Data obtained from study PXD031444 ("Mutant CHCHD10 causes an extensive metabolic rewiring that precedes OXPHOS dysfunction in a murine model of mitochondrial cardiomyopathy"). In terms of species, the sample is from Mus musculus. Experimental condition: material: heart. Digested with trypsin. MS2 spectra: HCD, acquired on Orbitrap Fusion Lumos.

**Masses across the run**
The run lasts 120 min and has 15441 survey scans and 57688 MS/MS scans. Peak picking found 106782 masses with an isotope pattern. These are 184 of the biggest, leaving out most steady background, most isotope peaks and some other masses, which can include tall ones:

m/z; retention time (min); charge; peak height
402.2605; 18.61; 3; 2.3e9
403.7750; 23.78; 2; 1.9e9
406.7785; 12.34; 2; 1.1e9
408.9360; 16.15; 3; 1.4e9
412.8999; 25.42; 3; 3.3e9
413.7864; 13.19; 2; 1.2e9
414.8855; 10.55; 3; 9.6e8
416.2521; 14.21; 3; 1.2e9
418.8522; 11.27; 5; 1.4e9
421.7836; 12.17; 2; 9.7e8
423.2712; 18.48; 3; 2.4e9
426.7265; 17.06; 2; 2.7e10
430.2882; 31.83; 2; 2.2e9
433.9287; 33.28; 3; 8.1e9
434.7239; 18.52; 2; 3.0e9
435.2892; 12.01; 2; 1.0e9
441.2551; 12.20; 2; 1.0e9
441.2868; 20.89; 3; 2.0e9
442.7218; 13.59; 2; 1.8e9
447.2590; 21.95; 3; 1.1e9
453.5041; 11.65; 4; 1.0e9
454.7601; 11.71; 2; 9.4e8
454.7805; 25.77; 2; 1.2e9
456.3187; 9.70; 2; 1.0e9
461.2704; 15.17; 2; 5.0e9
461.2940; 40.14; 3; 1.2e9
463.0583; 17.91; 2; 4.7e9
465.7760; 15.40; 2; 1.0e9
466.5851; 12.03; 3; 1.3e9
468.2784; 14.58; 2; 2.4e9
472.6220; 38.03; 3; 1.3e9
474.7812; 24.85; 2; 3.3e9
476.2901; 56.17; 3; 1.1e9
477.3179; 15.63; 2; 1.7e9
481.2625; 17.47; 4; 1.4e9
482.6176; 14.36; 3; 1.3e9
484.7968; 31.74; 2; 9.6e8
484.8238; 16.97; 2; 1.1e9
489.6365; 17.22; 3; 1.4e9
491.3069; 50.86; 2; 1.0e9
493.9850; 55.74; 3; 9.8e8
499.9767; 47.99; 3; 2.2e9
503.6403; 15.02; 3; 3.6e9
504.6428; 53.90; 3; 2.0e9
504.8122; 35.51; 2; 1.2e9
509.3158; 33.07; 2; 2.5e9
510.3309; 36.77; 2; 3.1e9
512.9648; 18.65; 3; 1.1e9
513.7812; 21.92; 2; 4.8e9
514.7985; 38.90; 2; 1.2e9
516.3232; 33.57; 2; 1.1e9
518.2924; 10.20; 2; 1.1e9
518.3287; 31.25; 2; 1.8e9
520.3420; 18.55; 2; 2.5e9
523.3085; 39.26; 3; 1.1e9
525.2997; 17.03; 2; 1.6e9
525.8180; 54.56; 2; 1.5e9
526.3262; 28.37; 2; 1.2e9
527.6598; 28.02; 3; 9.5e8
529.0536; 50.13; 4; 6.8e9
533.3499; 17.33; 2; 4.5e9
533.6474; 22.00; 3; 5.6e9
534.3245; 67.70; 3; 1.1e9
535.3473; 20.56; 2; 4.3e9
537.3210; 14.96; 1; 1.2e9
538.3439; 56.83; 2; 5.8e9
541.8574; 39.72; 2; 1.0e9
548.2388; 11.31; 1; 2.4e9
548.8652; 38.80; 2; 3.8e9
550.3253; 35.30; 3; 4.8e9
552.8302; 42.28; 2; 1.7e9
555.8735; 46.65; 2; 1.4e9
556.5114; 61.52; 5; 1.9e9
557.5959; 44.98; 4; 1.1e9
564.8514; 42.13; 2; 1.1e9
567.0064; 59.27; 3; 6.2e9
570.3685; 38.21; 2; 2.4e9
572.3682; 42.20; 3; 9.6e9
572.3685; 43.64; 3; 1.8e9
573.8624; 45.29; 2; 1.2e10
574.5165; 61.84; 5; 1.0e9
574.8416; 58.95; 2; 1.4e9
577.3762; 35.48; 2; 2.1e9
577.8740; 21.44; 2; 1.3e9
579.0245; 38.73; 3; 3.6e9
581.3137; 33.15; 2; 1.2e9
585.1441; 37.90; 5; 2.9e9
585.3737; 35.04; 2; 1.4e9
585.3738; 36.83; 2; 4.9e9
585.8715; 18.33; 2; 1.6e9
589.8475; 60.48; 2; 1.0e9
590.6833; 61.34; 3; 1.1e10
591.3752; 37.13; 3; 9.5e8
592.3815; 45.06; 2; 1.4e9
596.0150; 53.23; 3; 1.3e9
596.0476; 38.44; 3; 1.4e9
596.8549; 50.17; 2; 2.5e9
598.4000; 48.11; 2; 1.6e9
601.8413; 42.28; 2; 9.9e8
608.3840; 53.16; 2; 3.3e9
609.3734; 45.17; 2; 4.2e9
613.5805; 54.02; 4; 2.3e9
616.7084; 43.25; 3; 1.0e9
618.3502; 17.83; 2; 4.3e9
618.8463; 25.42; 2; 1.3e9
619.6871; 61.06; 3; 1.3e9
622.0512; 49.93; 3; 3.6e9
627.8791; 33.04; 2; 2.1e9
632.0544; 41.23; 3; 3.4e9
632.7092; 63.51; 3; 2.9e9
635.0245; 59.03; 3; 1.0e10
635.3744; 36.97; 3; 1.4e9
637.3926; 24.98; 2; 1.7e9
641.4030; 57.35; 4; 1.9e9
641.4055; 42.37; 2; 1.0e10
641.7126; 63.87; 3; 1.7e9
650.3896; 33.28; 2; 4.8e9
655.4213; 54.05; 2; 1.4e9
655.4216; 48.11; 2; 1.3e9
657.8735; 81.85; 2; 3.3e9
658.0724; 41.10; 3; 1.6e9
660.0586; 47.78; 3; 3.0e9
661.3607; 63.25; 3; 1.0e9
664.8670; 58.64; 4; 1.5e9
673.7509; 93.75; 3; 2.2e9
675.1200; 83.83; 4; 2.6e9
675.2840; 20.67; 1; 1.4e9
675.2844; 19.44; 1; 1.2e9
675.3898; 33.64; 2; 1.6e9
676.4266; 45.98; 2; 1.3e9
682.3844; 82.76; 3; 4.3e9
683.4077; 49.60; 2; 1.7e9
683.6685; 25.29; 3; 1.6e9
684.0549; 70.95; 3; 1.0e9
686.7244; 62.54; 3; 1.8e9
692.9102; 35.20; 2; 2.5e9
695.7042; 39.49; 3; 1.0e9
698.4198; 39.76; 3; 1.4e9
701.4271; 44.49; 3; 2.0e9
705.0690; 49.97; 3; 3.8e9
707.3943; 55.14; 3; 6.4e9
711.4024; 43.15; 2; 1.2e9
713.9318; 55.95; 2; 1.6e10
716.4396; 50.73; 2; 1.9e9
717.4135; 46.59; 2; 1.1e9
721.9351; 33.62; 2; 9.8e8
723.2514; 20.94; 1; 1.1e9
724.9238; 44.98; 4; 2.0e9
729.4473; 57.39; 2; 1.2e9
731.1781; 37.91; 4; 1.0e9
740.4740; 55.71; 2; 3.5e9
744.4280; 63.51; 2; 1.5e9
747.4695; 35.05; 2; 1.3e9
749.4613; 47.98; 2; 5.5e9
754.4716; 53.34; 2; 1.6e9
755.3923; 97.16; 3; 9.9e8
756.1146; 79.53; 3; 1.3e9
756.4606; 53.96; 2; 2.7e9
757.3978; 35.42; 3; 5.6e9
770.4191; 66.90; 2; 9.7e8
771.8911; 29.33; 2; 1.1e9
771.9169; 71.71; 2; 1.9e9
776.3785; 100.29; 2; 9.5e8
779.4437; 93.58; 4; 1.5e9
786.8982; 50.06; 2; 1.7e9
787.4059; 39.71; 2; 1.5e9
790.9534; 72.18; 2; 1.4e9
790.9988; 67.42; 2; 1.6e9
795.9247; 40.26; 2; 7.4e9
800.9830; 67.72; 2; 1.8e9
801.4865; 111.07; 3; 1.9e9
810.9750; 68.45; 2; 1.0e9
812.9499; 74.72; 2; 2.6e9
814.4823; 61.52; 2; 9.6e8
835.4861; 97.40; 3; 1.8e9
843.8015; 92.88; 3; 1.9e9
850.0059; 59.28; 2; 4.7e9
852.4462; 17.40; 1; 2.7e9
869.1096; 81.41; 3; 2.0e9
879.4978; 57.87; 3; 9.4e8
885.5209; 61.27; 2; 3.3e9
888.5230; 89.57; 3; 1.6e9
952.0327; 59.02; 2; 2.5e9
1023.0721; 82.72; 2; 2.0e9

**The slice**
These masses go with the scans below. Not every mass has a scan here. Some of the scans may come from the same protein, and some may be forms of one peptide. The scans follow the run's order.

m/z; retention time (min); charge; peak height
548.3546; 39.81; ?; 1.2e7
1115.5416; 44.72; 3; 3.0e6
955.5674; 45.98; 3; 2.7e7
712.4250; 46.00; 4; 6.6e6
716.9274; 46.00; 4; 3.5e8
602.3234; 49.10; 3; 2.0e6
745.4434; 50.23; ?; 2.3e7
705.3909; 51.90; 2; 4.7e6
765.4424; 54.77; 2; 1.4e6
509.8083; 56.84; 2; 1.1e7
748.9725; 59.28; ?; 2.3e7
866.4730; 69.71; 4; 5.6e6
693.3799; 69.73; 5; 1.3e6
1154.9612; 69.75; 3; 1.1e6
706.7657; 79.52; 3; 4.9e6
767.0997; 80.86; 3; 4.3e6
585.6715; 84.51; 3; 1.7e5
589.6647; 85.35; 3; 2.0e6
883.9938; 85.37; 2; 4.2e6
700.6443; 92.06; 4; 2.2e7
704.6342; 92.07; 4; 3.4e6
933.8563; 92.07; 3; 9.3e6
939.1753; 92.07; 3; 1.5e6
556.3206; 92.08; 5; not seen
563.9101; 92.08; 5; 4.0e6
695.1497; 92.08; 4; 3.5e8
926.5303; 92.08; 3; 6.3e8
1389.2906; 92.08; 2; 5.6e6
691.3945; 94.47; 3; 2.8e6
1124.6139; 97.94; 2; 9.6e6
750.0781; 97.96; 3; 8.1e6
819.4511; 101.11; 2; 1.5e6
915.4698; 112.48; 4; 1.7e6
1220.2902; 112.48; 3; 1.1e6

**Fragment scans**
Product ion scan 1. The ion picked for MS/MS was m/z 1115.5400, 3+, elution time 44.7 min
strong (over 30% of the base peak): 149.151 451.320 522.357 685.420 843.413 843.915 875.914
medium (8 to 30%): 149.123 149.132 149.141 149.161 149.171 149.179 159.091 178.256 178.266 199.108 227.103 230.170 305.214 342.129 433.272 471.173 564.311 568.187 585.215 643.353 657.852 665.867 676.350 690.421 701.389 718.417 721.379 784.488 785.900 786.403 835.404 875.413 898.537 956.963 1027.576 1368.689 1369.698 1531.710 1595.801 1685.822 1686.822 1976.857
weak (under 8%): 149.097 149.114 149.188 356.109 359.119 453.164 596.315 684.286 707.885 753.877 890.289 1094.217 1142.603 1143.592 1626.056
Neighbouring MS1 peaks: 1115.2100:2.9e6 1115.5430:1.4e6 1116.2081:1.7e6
Likeliest peptide: none found
Several fragments fit a peptide of similar m/z: [TMTpro]-QREPTM[Oxidation]QWQEDPEPEDENVYAK[TMTpro], charge 3, m/z 1115.21; its peaks: 451.320 y1, 522.357 y2, 685.420 y3, 718.417 b3, 784.488 y4, 898.537 y5, 1027.576 y6, 1142.603 y7, 1368.689 y9

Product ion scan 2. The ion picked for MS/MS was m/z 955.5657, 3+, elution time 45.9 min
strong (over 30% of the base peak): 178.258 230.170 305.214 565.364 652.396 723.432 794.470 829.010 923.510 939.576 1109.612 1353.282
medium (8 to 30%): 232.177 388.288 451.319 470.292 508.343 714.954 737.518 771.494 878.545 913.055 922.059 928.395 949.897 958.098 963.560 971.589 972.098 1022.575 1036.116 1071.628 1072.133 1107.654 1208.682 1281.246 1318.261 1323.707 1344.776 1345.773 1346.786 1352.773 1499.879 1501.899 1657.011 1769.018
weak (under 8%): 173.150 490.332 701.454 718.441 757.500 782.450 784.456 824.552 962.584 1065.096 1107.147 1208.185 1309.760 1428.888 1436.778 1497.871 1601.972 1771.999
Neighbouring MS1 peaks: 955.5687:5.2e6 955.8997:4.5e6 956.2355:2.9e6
Likeliest peptide: [TMTpro]-K[TMTpro]SDGK[TMTpro]IDVSVEAASGGK[TMTpro]
Match confidence: confident
Explained peaks: 451.319 y1, 508.343 y2, 565.364 y3, 652.396 y4, 723.432 y5, 794.470 y6, 923.510 y7, 1022.575 y8, 1109.612 y9, 1208.682 y10, 1323.707 y11, 963.560 y14^2+, 737.518 b1, 824.552 b2, 939.576 b3, 470.292 b3^2+, 1428.888 b5, 714.954 b5^2+, 771.494 b6^2+, 1657.011 b7, 829.010 b7^2+, 878.545 b8^2+, 922.059 b9^2+, 971.589 b10^2+, 1036.116 b11^2+, 1071.628 b12^2+, 1107.147 b13^2+, 490.332 y2-H2O, 913.055 b9-H2O^2+, 962.584 b10-H2O^2+, 949.897 precursor-NH3^3+, 718.441 int. DGK[TMTpro]I, 305.214 cleaved tag, 972.098 b10^2+ 13C, 1072.133 b12^2+ 13C

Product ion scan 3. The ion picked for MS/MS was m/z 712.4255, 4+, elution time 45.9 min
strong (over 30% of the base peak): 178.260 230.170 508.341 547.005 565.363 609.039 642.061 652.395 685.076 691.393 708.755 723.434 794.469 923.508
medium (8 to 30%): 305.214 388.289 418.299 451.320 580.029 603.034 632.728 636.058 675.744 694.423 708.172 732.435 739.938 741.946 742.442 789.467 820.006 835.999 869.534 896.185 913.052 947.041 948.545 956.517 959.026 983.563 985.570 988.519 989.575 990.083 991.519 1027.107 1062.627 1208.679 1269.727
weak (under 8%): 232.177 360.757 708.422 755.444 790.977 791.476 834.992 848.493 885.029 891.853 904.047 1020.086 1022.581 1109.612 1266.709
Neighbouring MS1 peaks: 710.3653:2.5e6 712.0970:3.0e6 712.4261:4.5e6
Likeliest peptide: [TMTpro]-K[TMTpro]SDGK[TMTpro]ID[Dehydrated]VSVEAASGGK[TMTpro]
Match confidence: unlikely
Other contenders: [TMTpro]-K[TMTpro]SD[Dehydrated]GK[TMTpro]IDVSVEAASGGK[TMTpro], unlikely; [TMTpro]-K[TMTpro]S[Dehydrated]DGK[TMTpro]IDVSVEAASGGK[TMTpro], unlikely
The fragments leave the site open.
Explained peaks (first sequence): 451.320 y1, 508.341 y2, 565.363 y3, 652.395 y4, 723.434 y5, 794.469 y6, 923.508 y7, 1022.581 y8, 1109.612 y9, 1208.679 y10, 820.006 b7^2+, 547.005 b7^3+, 869.534 b8^2+, 580.029 b8^3+, 913.052 b9^2+, 609.039 b9^3+, 642.061 b10^3+, 1027.107 b11^2+, 685.076 b11^3+, 1062.627 b12^2+, 708.755 b12^3+, 732.435 b13^3+, 904.047 b9-H2O^2+, 708.172 precursor-NH3^4+, 305.214 cleaved tag, 708.422 precursor-NH3^4+ 13C

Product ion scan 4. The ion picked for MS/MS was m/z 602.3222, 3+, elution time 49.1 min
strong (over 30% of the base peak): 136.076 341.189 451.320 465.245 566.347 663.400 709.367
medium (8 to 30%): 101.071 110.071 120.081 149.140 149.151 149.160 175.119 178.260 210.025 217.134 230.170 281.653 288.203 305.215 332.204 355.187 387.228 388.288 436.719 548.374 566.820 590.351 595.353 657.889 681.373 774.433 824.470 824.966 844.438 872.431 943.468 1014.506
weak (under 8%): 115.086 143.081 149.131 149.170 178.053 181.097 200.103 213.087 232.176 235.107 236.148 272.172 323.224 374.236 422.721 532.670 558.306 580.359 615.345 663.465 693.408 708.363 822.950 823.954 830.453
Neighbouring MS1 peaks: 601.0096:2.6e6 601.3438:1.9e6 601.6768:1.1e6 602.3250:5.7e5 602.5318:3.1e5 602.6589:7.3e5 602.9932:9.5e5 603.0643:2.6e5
Likeliest peptide: [TMTpro]-C[Carbamidomethyl]PFYAAQPDK[TMTpro]
Match confidence: confident
Explained peaks: 451.320 y1, 566.347 y2, 663.400 y3, 332.204 y3^2+, 465.245 b1, 709.367 b3, 872.431 b4, 943.468 b5, 1014.506 b6, 774.433 y4-NH3, 387.228 y4-H2O^2+, 681.373 a3, 844.438 a4, 115.086 int. AA-CO, 143.081 int. AA, 200.103 int. AQ, 213.087 int. PD, 235.107 int. YA, 101.071 imm. Q, 120.081 imm. F, 136.076 imm. Y, 305.215 cleaved tag

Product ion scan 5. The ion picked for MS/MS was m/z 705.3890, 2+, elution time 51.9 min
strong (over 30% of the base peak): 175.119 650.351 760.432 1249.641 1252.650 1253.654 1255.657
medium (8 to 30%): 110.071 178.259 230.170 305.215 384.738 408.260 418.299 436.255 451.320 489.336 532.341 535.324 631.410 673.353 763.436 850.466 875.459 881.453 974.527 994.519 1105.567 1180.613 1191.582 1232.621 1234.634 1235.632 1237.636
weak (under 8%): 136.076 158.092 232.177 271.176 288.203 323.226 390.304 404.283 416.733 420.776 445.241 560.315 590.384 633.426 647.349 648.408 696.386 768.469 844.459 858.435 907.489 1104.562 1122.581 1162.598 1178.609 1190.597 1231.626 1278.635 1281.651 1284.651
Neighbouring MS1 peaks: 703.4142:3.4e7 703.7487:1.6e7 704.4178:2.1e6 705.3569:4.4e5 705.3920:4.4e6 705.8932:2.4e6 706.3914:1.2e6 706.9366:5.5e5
Likeliest peptide: [TMTpro]-MVDLSGSQLR
Match confidence: confident
Explained peaks: 175.119 y1, 288.203 y2, 560.315 y5, 647.349 y6, 760.432 y7, 875.459 y8, 974.527 y9, 436.255 b1, 535.324 b2, 650.351 b3, 763.436 b4, 850.466 b5, 907.489 b6, 994.519 b7, 1122.581 b8, 158.092 y1-NH3, 271.176 y2-NH3, 858.435 y8-NH3, 1104.562 b8-H2O, 408.260 a1, 696.386 precursor-H2O^2+, 305.215 cleaved tag

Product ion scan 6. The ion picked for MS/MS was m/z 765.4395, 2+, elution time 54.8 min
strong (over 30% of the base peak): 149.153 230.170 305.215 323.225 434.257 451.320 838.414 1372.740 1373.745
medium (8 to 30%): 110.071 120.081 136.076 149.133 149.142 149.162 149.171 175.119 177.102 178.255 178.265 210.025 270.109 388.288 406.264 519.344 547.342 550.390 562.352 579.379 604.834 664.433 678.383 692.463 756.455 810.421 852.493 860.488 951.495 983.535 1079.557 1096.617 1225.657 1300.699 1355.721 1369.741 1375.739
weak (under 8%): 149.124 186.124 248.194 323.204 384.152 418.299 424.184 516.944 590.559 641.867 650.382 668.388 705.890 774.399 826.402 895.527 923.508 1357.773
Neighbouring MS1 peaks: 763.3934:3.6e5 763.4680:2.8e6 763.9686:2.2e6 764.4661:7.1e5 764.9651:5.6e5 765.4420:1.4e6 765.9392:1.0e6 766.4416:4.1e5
Likeliest peptide: [TMTpro]-EIMC[Carbamidomethyl]IQK[TMTpro]
Match confidence: confident
Explained peaks: 451.320 y1, 579.379 y2, 692.463 y3, 852.493 y4, 983.535 y5, 1096.617 y6, 434.257 b1, 547.342 b2, 678.383 b3, 838.414 b4, 951.495 b5, 1079.557 b6, 562.352 y2-NH3, 406.264 a1, 519.344 a2, 650.382 a3, 810.421 a4, 923.508 a5, 305.215 cleaved tag

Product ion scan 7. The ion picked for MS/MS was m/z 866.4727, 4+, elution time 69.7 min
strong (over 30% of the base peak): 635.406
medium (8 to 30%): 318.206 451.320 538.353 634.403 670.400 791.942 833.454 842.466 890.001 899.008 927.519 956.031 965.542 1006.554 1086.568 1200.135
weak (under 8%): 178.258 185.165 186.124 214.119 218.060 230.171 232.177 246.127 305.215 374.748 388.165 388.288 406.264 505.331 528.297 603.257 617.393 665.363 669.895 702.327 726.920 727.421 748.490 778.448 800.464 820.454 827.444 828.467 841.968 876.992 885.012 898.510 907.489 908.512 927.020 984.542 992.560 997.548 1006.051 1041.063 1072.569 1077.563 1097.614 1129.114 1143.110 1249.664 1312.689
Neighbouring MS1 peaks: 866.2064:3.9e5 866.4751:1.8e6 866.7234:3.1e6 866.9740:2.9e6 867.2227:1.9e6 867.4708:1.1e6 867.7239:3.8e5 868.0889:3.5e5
Likeliest peptide: [TMTpro]-TVC[Carbamidomethyl]IEK[TMTpro]NETLGGTC[Carbamidomethyl]LNVGC[Carbamidomethyl]IPSK[TMTpro]
Match confidence: confident
Explained peaks: 451.320 y1, 538.353 y2, 635.406 y3, 318.206 y3^2+, 748.490 y4, 374.748 y4^2+, 965.542 y6, 406.264 b1, 505.331 b2, 665.363 b3, 778.448 b4, 907.489 b5, 670.400 b6^2+, 727.421 b7^2+, 791.942 b8^2+, 842.466 b9^2+, 899.008 b10^2+, 927.519 b11^2+, 956.031 b12^2+, 1006.554 b13^2+, 1086.568 b14^2+, 1143.110 b15^2+, 1200.135 b16^2+, 1249.664 b17^2+, 617.393 y3-H2O, 833.454 b9-H2O^2+, 890.001 b10-H2O^2+, 997.548 b13-H2O^2+, 1077.563 b14-H2O^2+, 186.124 int. NV-CO, 214.119 int. NV, 218.060 int. GC[Carbamidomethyl], 388.165 int. C[Carbamidomethyl]LN, 305.215 cleaved tag

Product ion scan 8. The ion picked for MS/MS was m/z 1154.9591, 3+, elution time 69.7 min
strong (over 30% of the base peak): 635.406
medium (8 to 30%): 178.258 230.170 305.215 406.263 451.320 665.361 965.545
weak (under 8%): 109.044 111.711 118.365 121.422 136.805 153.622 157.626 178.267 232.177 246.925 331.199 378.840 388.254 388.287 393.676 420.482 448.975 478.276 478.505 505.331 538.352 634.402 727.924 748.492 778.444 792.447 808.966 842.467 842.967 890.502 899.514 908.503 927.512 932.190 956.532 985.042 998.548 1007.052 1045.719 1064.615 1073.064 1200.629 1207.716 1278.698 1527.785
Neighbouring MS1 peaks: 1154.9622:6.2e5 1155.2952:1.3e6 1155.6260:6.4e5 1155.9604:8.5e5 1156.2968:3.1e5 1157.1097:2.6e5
The same neutral mass as scan 7, at another charge and at about the same time. Recurring here: that scan's b4, b9^2+, b11^2+, y1, y2, y3, y4 and y6.
Likeliest peptide: [TMTpro]-TVC[Carbamidomethyl]IEK[TMTpro]NETLGGTC[Carbamidomethyl]LNVGC[Carbamidomethyl]IPSK[TMTpro]
Match confidence: confident
Explained peaks: 451.320 y1, 538.352 y2, 635.406 y3, 748.492 y4, 965.545 y6, 1064.615 y7, 1278.698 y18^2+, 406.263 b1, 505.331 b2, 665.361 b3, 778.444 b4, 842.467 b9^2+, 927.512 b11^2+, 890.502 y5-H2O, 305.215 cleaved tag, 842.967 b9^2+ 13C

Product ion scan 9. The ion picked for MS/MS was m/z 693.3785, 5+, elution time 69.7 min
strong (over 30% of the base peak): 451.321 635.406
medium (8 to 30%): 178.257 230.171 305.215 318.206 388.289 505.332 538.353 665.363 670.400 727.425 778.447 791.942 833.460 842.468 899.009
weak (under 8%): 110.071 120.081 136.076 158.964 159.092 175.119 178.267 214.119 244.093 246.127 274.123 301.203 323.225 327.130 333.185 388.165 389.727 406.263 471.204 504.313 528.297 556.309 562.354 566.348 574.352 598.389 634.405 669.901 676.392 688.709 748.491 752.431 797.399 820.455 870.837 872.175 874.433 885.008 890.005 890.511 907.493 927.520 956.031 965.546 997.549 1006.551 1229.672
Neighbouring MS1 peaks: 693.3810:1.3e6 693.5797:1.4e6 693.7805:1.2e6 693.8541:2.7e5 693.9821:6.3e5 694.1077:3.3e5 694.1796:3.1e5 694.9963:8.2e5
The same neutral mass as scan 8, at another charge and at about the same time. Recurring here: scan 8's b4, b9^2+, b11^2+, y1, y2, y3, y4 and y6.
Likeliest peptide: [TMTpro]-TVC[Carbamidomethyl]IEK[TMTpro]NETLGGTC[Carbamidomethyl]LNVGC[Carbamidomethyl]IPSK[TMTpro]
Match confidence: confident
Explained peaks: 451.321 y1, 538.353 y2, 635.406 y3, 318.206 y3^2+, 748.491 y4, 965.546 y6, 406.263 b1, 505.332 b2, 665.363 b3, 778.447 b4, 907.493 b5, 670.400 b6^2+, 727.425 b7^2+, 791.942 b8^2+, 842.468 b9^2+, 899.009 b10^2+, 927.520 b11^2+, 956.031 b12^2+, 1006.551 b13^2+, 890.511 y5-H2O, 833.460 b9-H2O^2+, 890.005 b10-H2O^2+, 997.549 b13-H2O^2+, 214.119 int. NV, 244.093 int. NE, 246.127 int. C[Carbamidomethyl]I-CO, 274.123 int. C[Carbamidomethyl]I, 388.165 int. C[Carbamidomethyl]LN, 562.354 int. EK[TMTpro], 676.392 int. EK[TMTpro]N, 305.215 cleaved tag

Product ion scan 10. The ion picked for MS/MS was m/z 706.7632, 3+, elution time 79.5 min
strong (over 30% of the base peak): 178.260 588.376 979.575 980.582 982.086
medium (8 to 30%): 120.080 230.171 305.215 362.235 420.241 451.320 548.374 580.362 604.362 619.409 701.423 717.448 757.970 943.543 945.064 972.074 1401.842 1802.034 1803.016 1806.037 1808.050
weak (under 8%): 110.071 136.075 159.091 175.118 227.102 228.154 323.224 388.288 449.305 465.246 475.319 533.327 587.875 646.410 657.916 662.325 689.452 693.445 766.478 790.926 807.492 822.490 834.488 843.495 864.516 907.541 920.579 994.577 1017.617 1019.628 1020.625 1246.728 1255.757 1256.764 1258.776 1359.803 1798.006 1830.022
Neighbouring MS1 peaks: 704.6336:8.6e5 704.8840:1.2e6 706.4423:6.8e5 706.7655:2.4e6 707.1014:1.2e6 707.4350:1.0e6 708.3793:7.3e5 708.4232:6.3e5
Likeliest peptide: [TMTpro]-GIEIPEVRLNLEK[TMTpro]
Match confidence: confident
Explained peaks: 451.320 y1, 580.362 y2, 693.445 y3, 807.492 y4, 920.579 y5, 588.376 y7^2+, 1401.842 y9, 701.423 y9^2+, 757.970 y10^2+, 822.490 y11^2+, 362.235 b1, 475.319 b2, 604.362 b3, 717.448 b4, 943.543 b6, 834.488 b12^2+, 689.452 a4, 305.215 cleaved tag

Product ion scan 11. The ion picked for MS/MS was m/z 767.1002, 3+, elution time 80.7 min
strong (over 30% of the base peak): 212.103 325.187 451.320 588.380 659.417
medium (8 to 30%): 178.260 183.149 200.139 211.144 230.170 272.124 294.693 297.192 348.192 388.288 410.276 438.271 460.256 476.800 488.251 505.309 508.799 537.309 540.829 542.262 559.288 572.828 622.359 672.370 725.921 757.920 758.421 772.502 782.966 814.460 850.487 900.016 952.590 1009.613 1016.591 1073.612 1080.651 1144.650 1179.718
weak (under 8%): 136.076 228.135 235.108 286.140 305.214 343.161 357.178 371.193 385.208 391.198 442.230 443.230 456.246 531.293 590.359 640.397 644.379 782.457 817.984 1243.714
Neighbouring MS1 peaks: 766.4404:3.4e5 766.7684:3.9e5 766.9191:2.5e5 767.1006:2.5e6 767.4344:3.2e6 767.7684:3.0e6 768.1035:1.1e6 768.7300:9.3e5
Likeliest peptide: IPNIYAIGDVVAGPM[Oxidation]LAHK[TMTpro]
Match confidence: probable
Other contenders: IPNIYAIGDVVAGP[Oxidation]MLAHK[TMTpro], unlikely
The fragments leave the site open.
Explained peaks (first sequence): 451.320 y1, 588.380 y2, 294.693 y2^2+, 659.417 y3, 772.502 y4, 1016.591 y6, 508.799 y6^2+, 1073.612 y7, 537.309 y7^2+, 1144.650 y8, 572.828 y8^2+, 1243.714 y9, 622.359 y9^2+, 757.920 y12^2+, 814.460 y13^2+, 211.144 b2, 325.187 b3, 438.271 b4, 672.370 b6, 952.590 y6-CH4SO, 476.800 y6-CH4SO^2+, 1009.613 y7-CH4SO, 505.309 y7-CH4SO^2+, 1080.651 y8-CH4SO, 540.829 y8-CH4SO^2+, 1179.718 y9-CH4SO, 590.359 y9-CH4SO^2+, 725.921 y12-CH4SO^2+, 183.149 a2, 297.192 a3, 410.276 a4, 644.379 a6, 200.139 int. NI-CO, 212.103 int. PN, 228.135 int. NI, 235.108 int. YA, 272.124 int. GDV, 286.140 int. IGD, 348.192 int. IYA, 357.178 int. AIGD, 371.193 int. GDVV, 385.208 int. IGDV, 391.198 int. NIY, 488.251 int. PNIY, 559.288 int. PNIYA, 136.076 imm. Y, 305.214 cleaved tag, 758.421 y12^2+ 13C

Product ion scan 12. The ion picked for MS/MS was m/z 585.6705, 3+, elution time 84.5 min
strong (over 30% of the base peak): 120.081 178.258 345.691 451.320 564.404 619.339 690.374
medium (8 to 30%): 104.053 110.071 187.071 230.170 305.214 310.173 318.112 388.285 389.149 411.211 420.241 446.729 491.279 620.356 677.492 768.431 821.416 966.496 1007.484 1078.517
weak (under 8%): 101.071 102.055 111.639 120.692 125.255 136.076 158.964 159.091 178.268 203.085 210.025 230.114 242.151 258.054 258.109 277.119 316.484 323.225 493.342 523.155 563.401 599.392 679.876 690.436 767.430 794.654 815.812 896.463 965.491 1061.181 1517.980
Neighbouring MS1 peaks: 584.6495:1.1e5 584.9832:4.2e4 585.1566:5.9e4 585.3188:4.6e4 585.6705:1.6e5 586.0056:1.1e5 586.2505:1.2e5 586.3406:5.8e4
Likeliest peptide: [TMTpro]-N[Deamidated]AQAMADALLK[TMTpro]
Match confidence: confident
Explained peaks: 451.320 y1, 564.404 y2, 677.492 y3, 420.241 b1, 491.279 b2, 619.339 b3, 690.374 b4, 821.416 b5, 1007.484 b7, 1078.517 b8, 187.071 int. AD, 203.085 int. AM, 258.109 int. ADA, 318.112 int. MAD, 389.149 int. AMAD, 101.071 imm. Q, 104.053 imm. M, 305.214 cleaved tag

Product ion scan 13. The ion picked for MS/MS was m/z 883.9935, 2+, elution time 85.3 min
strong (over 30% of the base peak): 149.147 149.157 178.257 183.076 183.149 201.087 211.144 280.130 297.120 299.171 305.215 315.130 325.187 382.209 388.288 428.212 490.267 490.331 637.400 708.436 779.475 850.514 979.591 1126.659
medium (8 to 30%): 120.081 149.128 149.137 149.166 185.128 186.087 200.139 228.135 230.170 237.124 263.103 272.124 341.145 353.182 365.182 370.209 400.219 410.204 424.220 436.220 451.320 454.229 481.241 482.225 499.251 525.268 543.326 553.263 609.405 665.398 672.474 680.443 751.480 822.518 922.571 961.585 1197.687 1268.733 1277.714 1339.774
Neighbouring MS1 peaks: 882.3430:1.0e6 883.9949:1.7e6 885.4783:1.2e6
Likeliest peptide: EANLAAAFGK[TMTpro]PINF
Match confidence: confident
Explained peaks: 280.130 y2, 490.267 y4, 922.571 y5, 979.591 y6, 1126.659 y7, 1197.687 y8, 1268.733 y9, 1339.774 y10, 201.087 b2, 315.130 b3, 428.212 b4, 499.251 b5, 1277.714 b10, 263.103 y2-NH3, 183.076 b2-H2O, 297.120 b3-H2O, 410.204 b4-H2O, 481.241 b5-H2O, 482.225 b5-NH3, 553.263 b6-NH3, 400.219 a4, 299.171 int. ANL, 325.187 int. PIN, 370.209 int. ANLA, 637.400 int. FGK[TMTpro], 708.436 int. AFGK[TMTpro], 120.081 imm. F, 305.215 cleaved tag

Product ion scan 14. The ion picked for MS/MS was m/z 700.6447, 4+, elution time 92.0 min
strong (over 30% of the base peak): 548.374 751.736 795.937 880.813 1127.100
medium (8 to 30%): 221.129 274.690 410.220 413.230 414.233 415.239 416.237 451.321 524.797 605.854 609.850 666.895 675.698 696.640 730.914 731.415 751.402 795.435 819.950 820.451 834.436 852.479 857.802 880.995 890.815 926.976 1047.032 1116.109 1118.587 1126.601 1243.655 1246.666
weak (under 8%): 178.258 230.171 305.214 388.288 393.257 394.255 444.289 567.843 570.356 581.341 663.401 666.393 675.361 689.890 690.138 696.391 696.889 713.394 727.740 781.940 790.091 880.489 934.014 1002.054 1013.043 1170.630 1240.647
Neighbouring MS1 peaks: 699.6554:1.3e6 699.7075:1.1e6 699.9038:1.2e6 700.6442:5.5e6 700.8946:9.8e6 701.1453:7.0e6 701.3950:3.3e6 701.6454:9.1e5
Likeliest peptide: [TMTpro]-RPFTQNLGLEELGIELDPK[TMTpro] and a sodium ion in place of a proton (+21.982 Da), position not fixed by the fragments
Match confidence: probable
Explained peaks: 451.321 y1, 548.374 y2, 274.690 y2^2+, 663.401 y3, 605.854 y8^2+, 819.950 y12^2+, 524.797 b6^2+, 581.341 b7^2+, 609.850 b8^2+, 666.393 b9^2+, 730.914 b10^2+, 795.435 b11^2+, 880.489 b13^2+, 1126.601 b17^2+, 696.391 precursor-NH3^4+, 305.214 cleaved tag, 666.895 b9^2+ 13C, 696.640 precursor-NH3^4+ 13C, 696.889 precursor-NH3^4+ 13C2, 731.415 b10^2+ 13C, 795.937 b11^2+ 13C, 820.451 y12^2+ 13C

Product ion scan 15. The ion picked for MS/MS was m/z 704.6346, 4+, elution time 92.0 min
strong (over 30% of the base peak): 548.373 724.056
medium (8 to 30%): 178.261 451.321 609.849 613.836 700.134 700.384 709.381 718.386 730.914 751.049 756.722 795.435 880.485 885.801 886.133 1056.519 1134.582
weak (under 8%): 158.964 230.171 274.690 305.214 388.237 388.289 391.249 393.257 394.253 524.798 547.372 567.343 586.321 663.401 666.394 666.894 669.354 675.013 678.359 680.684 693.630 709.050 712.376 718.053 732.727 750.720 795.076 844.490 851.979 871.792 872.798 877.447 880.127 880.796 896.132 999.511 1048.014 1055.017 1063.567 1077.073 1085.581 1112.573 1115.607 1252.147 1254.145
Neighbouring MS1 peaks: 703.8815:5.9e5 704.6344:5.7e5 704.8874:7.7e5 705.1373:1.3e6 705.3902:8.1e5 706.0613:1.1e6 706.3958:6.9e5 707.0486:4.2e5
Compared with scan 14, this peptide measures about 15.96 Da heavier. Recurring here: that scan's b9^2+, b10^2+, b11^2+, b13^2+, y1, y2, y2^2+ and y3. Moved by the same mass, divided by the ion's charge: scan 14's b17^2+ to 1134.582, y8^2+ to 613.836.
Likeliest peptide: [TMTpro]-RPFTQNLGLEELGIELDPK[TMTpro] + a calcium ion in place of two protons (+37.947 Da) (site open)
Match confidence: probable
Explained peaks: 451.321 y1, 548.373 y2, 274.690 y2^2+, 663.401 y3, 613.836 y8^2+, 678.359 y9^2+, 524.798 b6^2+, 609.849 b8^2+, 666.394 b9^2+, 730.914 b10^2+, 795.435 b11^2+, 851.979 b12^2+, 880.485 b13^2+, 1077.073 b16^2+, 1134.582 b17^2+, 669.354 y9-H2O^2+, 700.134 precursor-H2O^4+, 700.384 precursor-NH3^4+, 305.214 cleaved tag, 666.894 b9^2+ 13C

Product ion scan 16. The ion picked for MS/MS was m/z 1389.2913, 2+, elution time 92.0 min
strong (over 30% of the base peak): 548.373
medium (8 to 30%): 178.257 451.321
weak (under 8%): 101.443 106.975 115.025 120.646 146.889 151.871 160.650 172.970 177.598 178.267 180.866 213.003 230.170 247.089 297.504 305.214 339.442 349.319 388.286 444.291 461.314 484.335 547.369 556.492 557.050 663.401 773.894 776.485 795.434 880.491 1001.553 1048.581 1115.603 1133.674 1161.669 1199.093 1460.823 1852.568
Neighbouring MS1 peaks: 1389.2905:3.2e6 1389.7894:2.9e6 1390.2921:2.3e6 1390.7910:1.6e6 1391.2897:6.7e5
Against scan 14, the neutral mass is about 21.98 Da lighter. Recurring here: scan 14's b11^2+, b13^2+, y1, y2 and y3. Moved by the same mass, divided by the ion's charge: that scan's b17^2+ to 1115.603.
Likeliest peptide: [TMTpro]-RPFTQNLGLEELGIELDPK[TMTpro]
Match confidence: confident
Explained peaks: 451.321 y1, 548.373 y2, 663.401 y3, 776.485 y4, 461.314 b1, 1048.581 b6, 1161.669 b7, 1460.823 b10, 795.434 b11^2+, 880.491 b13^2+, 1001.553 b15^2+, 1115.603 b17^2+, 1133.674 a7, 305.214 cleaved tag

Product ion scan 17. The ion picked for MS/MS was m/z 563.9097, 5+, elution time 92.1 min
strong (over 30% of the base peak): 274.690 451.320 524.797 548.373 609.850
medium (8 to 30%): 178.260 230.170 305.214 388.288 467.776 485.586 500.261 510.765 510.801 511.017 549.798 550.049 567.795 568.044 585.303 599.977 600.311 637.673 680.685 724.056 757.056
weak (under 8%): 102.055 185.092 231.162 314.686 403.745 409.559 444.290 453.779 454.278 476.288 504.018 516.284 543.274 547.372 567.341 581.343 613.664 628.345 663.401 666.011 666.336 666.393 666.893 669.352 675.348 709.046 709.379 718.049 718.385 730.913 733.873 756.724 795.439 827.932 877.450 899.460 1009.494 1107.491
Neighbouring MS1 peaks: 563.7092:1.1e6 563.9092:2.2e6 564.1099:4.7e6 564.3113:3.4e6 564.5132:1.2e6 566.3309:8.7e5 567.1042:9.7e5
Same neutral mass as scan 15, at another charge and at about the same time. Shared peaks include scan 15's b8^2+, b9^2+, b10^2+, b11^2+, y1, y2, y2^2+ and y3.
Likeliest peptide: [TMTpro]-RPFTQNLGLEELGIELDPK[TMTpro] with a calcium ion in place of two protons (+37.947 Da) (unlocalised)
Match confidence: probable
Explained peaks: 451.320 y1, 548.373 y2, 274.690 y2^2+, 663.401 y3, 827.932 y12^2+, 231.162 b1^2+, 403.745 b4^2+, 467.776 b5^2+, 524.797 b6^2+, 581.343 b7^2+, 609.850 b8^2+, 666.393 b9^2+, 730.913 b10^2+, 795.439 b11^2+, 669.352 y9-H2O^2+, 733.873 y10-H2O^2+, 516.284 b6-NH3^2+, 102.055 imm. E, 305.214 cleaved tag, 666.893 b9^2+ 13C

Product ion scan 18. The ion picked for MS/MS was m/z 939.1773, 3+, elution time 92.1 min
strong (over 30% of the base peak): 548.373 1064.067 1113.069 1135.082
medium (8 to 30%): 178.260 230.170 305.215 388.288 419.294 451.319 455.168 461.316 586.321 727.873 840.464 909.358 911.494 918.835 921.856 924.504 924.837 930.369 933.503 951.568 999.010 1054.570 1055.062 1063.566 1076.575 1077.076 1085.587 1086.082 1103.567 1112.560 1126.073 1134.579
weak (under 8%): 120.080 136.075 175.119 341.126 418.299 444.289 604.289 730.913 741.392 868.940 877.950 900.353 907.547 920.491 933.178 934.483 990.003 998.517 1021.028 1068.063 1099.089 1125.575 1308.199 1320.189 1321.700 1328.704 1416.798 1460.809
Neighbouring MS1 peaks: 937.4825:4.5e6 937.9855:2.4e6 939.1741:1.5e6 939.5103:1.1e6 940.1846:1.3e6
Likeliest peptide: [TMTpro]-RPFTQNLGLEELGIELDPK[TMTpro] with a calcium ion in place of two protons (+37.947 Da); the site is not settled
Match confidence: possible
Explained peaks: 451.319 y1, 548.373 y2, 461.316 b1, 1460.809 b10, 730.913 b10^2+, 1077.076 b16^2+, 1134.579 b17^2+, 1068.063 b16-H2O^2+, 1125.575 b17-H2O^2+, 1126.073 b17-NH3^2+, 933.178 precursor-H2O^3+, 933.503 precursor-NH3^3+, 120.080 imm. F, 305.215 cleaved tag, 1135.082 b17^2+ 13C

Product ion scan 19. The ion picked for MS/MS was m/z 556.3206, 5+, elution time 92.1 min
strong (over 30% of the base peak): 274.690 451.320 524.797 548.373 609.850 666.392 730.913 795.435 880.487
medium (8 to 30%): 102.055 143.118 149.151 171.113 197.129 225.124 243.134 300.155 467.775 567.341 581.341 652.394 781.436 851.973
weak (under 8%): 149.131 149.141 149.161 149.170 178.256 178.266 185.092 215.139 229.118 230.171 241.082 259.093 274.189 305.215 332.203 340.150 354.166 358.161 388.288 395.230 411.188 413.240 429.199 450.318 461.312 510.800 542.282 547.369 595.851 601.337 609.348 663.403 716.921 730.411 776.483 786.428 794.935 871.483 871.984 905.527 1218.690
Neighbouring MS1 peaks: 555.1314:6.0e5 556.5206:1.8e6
The same neutral mass as scan 16, at another charge and at about the same time. The peaks in common include that scan's b1, b11^2+, b13^2+, y1, y2, y3 and y4.
Likeliest peptide: [TMTpro]-RPFTQNLGLEELGIELDPK[TMTpro]
Match confidence: confident
Explained peaks: 451.320 y1, 548.373 y2, 274.690 y2^2+, 663.403 y3, 332.203 y3^2+, 776.483 y4, 905.527 y5, 461.312 b1, 467.775 b5^2+, 524.797 b6^2+, 581.341 b7^2+, 1218.690 b8, 609.850 b8^2+, 666.392 b9^2+, 730.913 b10^2+, 795.435 b11^2+, 851.973 b12^2+, 880.487 b13^2+, 395.230 b4-NH3^2+, 601.337 b8-NH3^2+, 786.428 b11-H2O^2+, 871.483 b13-H2O^2+, 143.118 int. LG-CO, 171.113 int. LG, 215.139 int. LE-CO, 225.124 int. LE-H2O, 229.118 int. LD, 241.082 int. EE-H2O, 243.134 int. LE, 259.093 int. EE, 300.155 int. GLE, 340.150 int. ELD-H2O, 358.161 int. ELD, 413.240 int. LGLE, 429.199 int. GLEE, 102.055 imm. E, 305.215 cleaved tag, 871.984 b13-H2O^2+ 13C

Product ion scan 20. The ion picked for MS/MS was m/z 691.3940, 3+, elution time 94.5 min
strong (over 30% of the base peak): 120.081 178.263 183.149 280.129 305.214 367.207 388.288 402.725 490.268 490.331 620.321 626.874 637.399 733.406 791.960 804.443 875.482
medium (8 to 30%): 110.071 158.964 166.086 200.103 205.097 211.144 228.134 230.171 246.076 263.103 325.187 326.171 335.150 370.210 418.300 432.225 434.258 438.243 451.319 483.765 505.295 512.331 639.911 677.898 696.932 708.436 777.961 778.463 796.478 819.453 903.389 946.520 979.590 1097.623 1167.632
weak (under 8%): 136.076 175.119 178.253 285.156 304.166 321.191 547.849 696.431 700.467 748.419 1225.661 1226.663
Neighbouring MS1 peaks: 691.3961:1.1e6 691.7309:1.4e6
Compared with scan 13, the neutral mass is about 305.19 Da heavier. Shared peaks include that scan's y2, y4 and y6. Shifted by that mass: that scan's b3 to 620.321, b4 to 733.406, b5 to 804.443.
Likeliest peptide: [TMTpro]-EAN[Deamidated]LAAAFGK[TMTpro]PINF
Match confidence: confident
Explained peaks: 166.086 y1, 280.129 y2, 490.268 y4, 979.590 y6, 434.258 b1, 505.295 b2, 620.321 b3, 733.406 b4, 804.443 b5, 875.482 b6, 946.520 b7, 791.960 b10^2+, 263.103 y2-NH3, 325.187 int. PIN, 637.399 int. FGK[TMTpro], 700.467 int. GK[TMTpro]PI, 708.436 int. AFGK[TMTpro], 120.081 imm. F, 305.214 cleaved tag

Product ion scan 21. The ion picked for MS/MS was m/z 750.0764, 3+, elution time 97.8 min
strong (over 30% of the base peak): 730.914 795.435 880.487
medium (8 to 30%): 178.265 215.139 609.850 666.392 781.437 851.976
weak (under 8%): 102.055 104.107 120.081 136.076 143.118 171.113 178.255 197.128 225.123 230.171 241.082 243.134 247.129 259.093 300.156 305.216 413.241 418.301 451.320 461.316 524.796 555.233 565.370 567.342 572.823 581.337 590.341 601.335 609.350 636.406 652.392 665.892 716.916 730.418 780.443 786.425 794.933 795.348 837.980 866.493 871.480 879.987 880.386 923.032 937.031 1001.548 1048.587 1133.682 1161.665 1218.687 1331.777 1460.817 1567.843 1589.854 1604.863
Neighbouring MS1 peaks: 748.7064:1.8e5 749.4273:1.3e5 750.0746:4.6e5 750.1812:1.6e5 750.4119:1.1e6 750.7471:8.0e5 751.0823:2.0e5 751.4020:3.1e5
Compared with scan 19, this peptide measures about 529.36 Da lighter. The peaks in common include scan 19's b7^2+, b8, b8^2+, b9^2+, b10^2+, b11^2+, b12^2+ and b13^2+. Moved by the same mass: scan 19's y4 to 247.129 (y2 here).
Likeliest peptide: [TMTpro]-RPFTQNLGLEELGIELD
Match confidence: confident
Explained peaks: 247.129 y2, 461.316 b1, 1048.587 b6, 524.796 b6^2+, 1161.665 b7, 581.337 b7^2+, 1218.687 b8, 609.850 b8^2+, 1331.777 b9, 666.392 b9^2+, 1460.817 b10, 730.914 b10^2+, 1589.854 b11, 795.435 b11^2+, 851.976 b12^2+, 880.487 b13^2+, 937.031 b14^2+, 1001.548 b15^2+, 572.823 b7-NH3^2+, 601.335 b8-NH3^2+, 786.425 b11-H2O^2+, 871.480 b13-H2O^2+, 1133.682 a7, 143.118 int. LG-CO, 171.113 int. LG, 215.139 int. LE-CO, 225.123 int. LE-H2O, 241.082 int. EE-H2O, 243.134 int. LE, 259.093 int. EE, 300.156 int. GLE, 413.241 int. LGLE, 102.055 imm. E, 120.081 imm. F, 305.216 cleaved tag

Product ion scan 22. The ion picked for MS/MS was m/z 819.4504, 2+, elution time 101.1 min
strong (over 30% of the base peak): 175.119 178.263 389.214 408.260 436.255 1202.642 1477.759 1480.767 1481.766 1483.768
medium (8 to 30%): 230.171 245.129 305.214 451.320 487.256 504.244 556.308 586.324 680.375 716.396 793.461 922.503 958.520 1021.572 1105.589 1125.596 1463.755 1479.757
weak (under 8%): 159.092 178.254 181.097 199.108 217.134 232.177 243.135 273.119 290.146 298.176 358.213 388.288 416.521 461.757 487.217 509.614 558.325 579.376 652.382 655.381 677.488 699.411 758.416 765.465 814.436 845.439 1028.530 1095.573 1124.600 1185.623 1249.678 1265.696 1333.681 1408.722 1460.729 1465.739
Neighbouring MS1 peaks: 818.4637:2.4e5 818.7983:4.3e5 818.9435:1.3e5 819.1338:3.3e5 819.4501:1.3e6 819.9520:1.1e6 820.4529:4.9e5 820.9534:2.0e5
Likeliest peptide: [TMTpro]-MPFLEVIDVDR
Match confidence: confident
Explained peaks: 175.119 y1, 290.146 y2, 389.214 y3, 504.244 y4, 716.396 y6, 845.439 y7, 958.520 y8, 1105.589 y9, 1202.642 y10, 436.255 b1, 680.375 b3, 793.461 b4, 922.503 b5, 1021.572 b6, 1249.678 b8, 273.119 y2-NH3, 487.217 y4-NH3, 1185.623 y10-NH3, 408.260 a1, 652.382 a3, 765.465 a4, 217.134 int. PF-CO, 243.135 int. LE, 245.129 int. PF, 358.213 int. PFL, 487.256 int. PFLE, 586.324 int. PFLEV, 699.411 int. PFLEVI, 305.214 cleaved tag

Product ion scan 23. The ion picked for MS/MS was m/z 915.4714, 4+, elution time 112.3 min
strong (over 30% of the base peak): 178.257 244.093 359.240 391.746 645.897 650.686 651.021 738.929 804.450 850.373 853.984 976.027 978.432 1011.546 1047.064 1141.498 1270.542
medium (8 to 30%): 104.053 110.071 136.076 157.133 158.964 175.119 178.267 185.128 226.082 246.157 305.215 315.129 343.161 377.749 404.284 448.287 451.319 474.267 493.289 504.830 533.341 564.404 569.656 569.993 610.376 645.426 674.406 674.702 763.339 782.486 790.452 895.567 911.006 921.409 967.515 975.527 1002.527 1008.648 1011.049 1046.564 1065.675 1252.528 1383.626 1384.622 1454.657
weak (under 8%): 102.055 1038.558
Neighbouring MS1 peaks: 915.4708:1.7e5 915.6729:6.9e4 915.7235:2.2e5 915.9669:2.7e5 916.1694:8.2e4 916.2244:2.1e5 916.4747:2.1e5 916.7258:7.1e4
Likeliest peptide: [TMTpro]-VLGAHILGPGAGEMVNEAALALEYGASC[Carbamidomethyl]EDIAR
Match confidence: confident
Explained peaks: 175.119 y1, 246.157 y2, 359.240 y3, 474.267 y4, 763.339 y6, 850.373 y7, 921.409 y8, 978.432 y9, 1141.498 y10, 1270.542 y11, 1383.626 y12, 1454.657 y13, 404.284 b1, 645.426 b4, 782.486 b5, 391.746 b5^2+, 895.567 b6, 448.287 b6^2+, 1008.648 b7, 504.830 b7^2+, 1065.675 b8, 533.341 b8^2+, 610.376 b10^2+, 645.897 b11^2+, 674.406 b12^2+, 738.929 b13^2+, 804.450 b14^2+, 853.984 b15^2+, 911.006 b16^2+, 975.527 b17^2+, 1011.049 b18^2+, 1046.564 b19^2+, 1252.528 y11-H2O, 1002.527 b18-NH3^2+, 157.133 int. AL-CO, 185.128 int. AL, 226.082 int. NE-H2O, 244.093 int. NE, 315.129 int. NEA, 343.161 int. VNE, 102.055 imm. E, 104.053 imm. M, 110.071 imm. H, 136.076 imm. Y, 305.215 cleaved tag, 1011.546 b18^2+ 13C, 1384.622 y12 13C

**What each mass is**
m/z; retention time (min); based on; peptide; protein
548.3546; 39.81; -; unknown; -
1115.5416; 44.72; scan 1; unknown; -
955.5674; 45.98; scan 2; [TMTpro]-K[TMTpro]SDGK[TMTpro]IDVSVEAASGGK[TMTpro]; Dld
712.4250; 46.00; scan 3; [TMTpro]-K[TMTpro]SDGK[TMTpro]ID[Dehydrated]VSVEAASGGK[TMTpro] (site uncertain); Dld
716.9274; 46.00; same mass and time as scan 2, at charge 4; [TMTpro]-K[TMTpro]SDGK[TMTpro]IDVSVEAASGGK[TMTpro]; Dld
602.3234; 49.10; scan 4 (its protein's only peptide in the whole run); [TMTpro]-C[Carbamidomethyl]PFYAAQPDK[TMTpro]; Hmox2 (rests on one peptide)
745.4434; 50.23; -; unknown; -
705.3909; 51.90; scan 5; [TMTpro]-MVDLSGSQLR; Lrrc10
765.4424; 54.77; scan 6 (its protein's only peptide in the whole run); [TMTpro]-EIMC[Carbamidomethyl]IQK[TMTpro]; Thsd7a (rests on one peptide)
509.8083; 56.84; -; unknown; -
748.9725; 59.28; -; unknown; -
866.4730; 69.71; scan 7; [TMTpro]-TVC[Carbamidomethyl]IEK[TMTpro]NETLGGTC[Carbamidomethyl]LNVGC[Carbamidomethyl]IPSK[TMTpro]; Dld
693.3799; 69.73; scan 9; [TMTpro]-TVC[Carbamidomethyl]IEK[TMTpro]NETLGGTC[Carbamidomethyl]LNVGC[Carbamidomethyl]IPSK[TMTpro]; Dld
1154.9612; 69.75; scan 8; [TMTpro]-TVC[Carbamidomethyl]IEK[TMTpro]NETLGGTC[Carbamidomethyl]LNVGC[Carbamidomethyl]IPSK[TMTpro]; Dld
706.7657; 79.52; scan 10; [TMTpro]-GIEIPEVRLNLEK[TMTpro]; Dld
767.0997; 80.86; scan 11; IPNIYAIGDVVAGPM[Oxidation]LAHK[TMTpro] (site uncertain); Dld
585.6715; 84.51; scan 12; [TMTpro]-N[Deamidated]AQAMADALLK[TMTpro]; Shmt2
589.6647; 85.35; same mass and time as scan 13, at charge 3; EANLAAAFGK[TMTpro]PINF; Dld
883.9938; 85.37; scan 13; EANLAAAFGK[TMTpro]PINF; Dld
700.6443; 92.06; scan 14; [TMTpro]-RPFTQNLGLEELGIELDPK[TMTpro] and a sodium ion in place of a proton (+21.982 Da), position not fixed by the fragments; Dld
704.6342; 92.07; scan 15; [TMTpro]-RPFTQNLGLEELGIELDPK[TMTpro] and a calcium ion in place of two protons (+37.947 Da), position not fixed by the fragments; Dld
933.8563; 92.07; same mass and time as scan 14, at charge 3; [TMTpro]-RPFTQNLGLEELGIELDPK[TMTpro] with a sodium ion in place of a proton (+21.982 Da) (unlocalised); Dld
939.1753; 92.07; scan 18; [TMTpro]-RPFTQNLGLEELGIELDPK[TMTpro] and a calcium ion in place of two protons (+37.947 Da), position not fixed by the fragments (only a guess); Dld, if the peptide is right
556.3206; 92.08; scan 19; [TMTpro]-RPFTQNLGLEELGIELDPK[TMTpro]; Dld
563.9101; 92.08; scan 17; [TMTpro]-RPFTQNLGLEELGIELDPK[TMTpro] with a calcium ion in place of two protons (+37.947 Da) (unlocalised); Dld
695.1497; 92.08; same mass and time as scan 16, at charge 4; [TMTpro]-RPFTQNLGLEELGIELDPK[TMTpro]; Dld
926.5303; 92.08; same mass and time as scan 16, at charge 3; [TMTpro]-RPFTQNLGLEELGIELDPK[TMTpro]; Dld
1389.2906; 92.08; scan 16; [TMTpro]-RPFTQNLGLEELGIELDPK[TMTpro]; Dld
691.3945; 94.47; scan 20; [TMTpro]-EAN[Deamidated]LAAAFGK[TMTpro]PINF; Dld
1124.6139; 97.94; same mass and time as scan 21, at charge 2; [TMTpro]-RPFTQNLGLEELGIELD; Dld
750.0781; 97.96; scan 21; [TMTpro]-RPFTQNLGLEELGIELD; Dld
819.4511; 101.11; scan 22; [TMTpro]-MPFLEVIDVDR; Lrrc10
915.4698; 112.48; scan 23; [TMTpro]-VLGAHILGPGAGEMVNEAALALEYGASC[Carbamidomethyl]EDIAR; Dld
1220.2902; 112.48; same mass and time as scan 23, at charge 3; [TMTpro]-VLGAHILGPGAGEMVNEAALALEYGASC[Carbamidomethyl]EDIAR; Dld

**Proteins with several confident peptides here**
- Scans 2, 3, 7, 8, 9, 10, 11, 13, 14, 15, 16, 17, 19, 20, 21 and 23: 8 peptides of Dihydrolipoyl dehydrogenase, mitochondrial (Dld, O08749). These scans cover residues 67-89, 110-122, 284-300, 316-334, 347-365, 450-482 and 496-509 of its 509 residues. Scan 18 may belong here too.
- Scans 5 and 22: 2 peptides of Leucine-rich repeat-containing protein 10 (Lrrc10, Q8K3W2). These scans cover residues 33-42 and 189-199 of its 274 residues.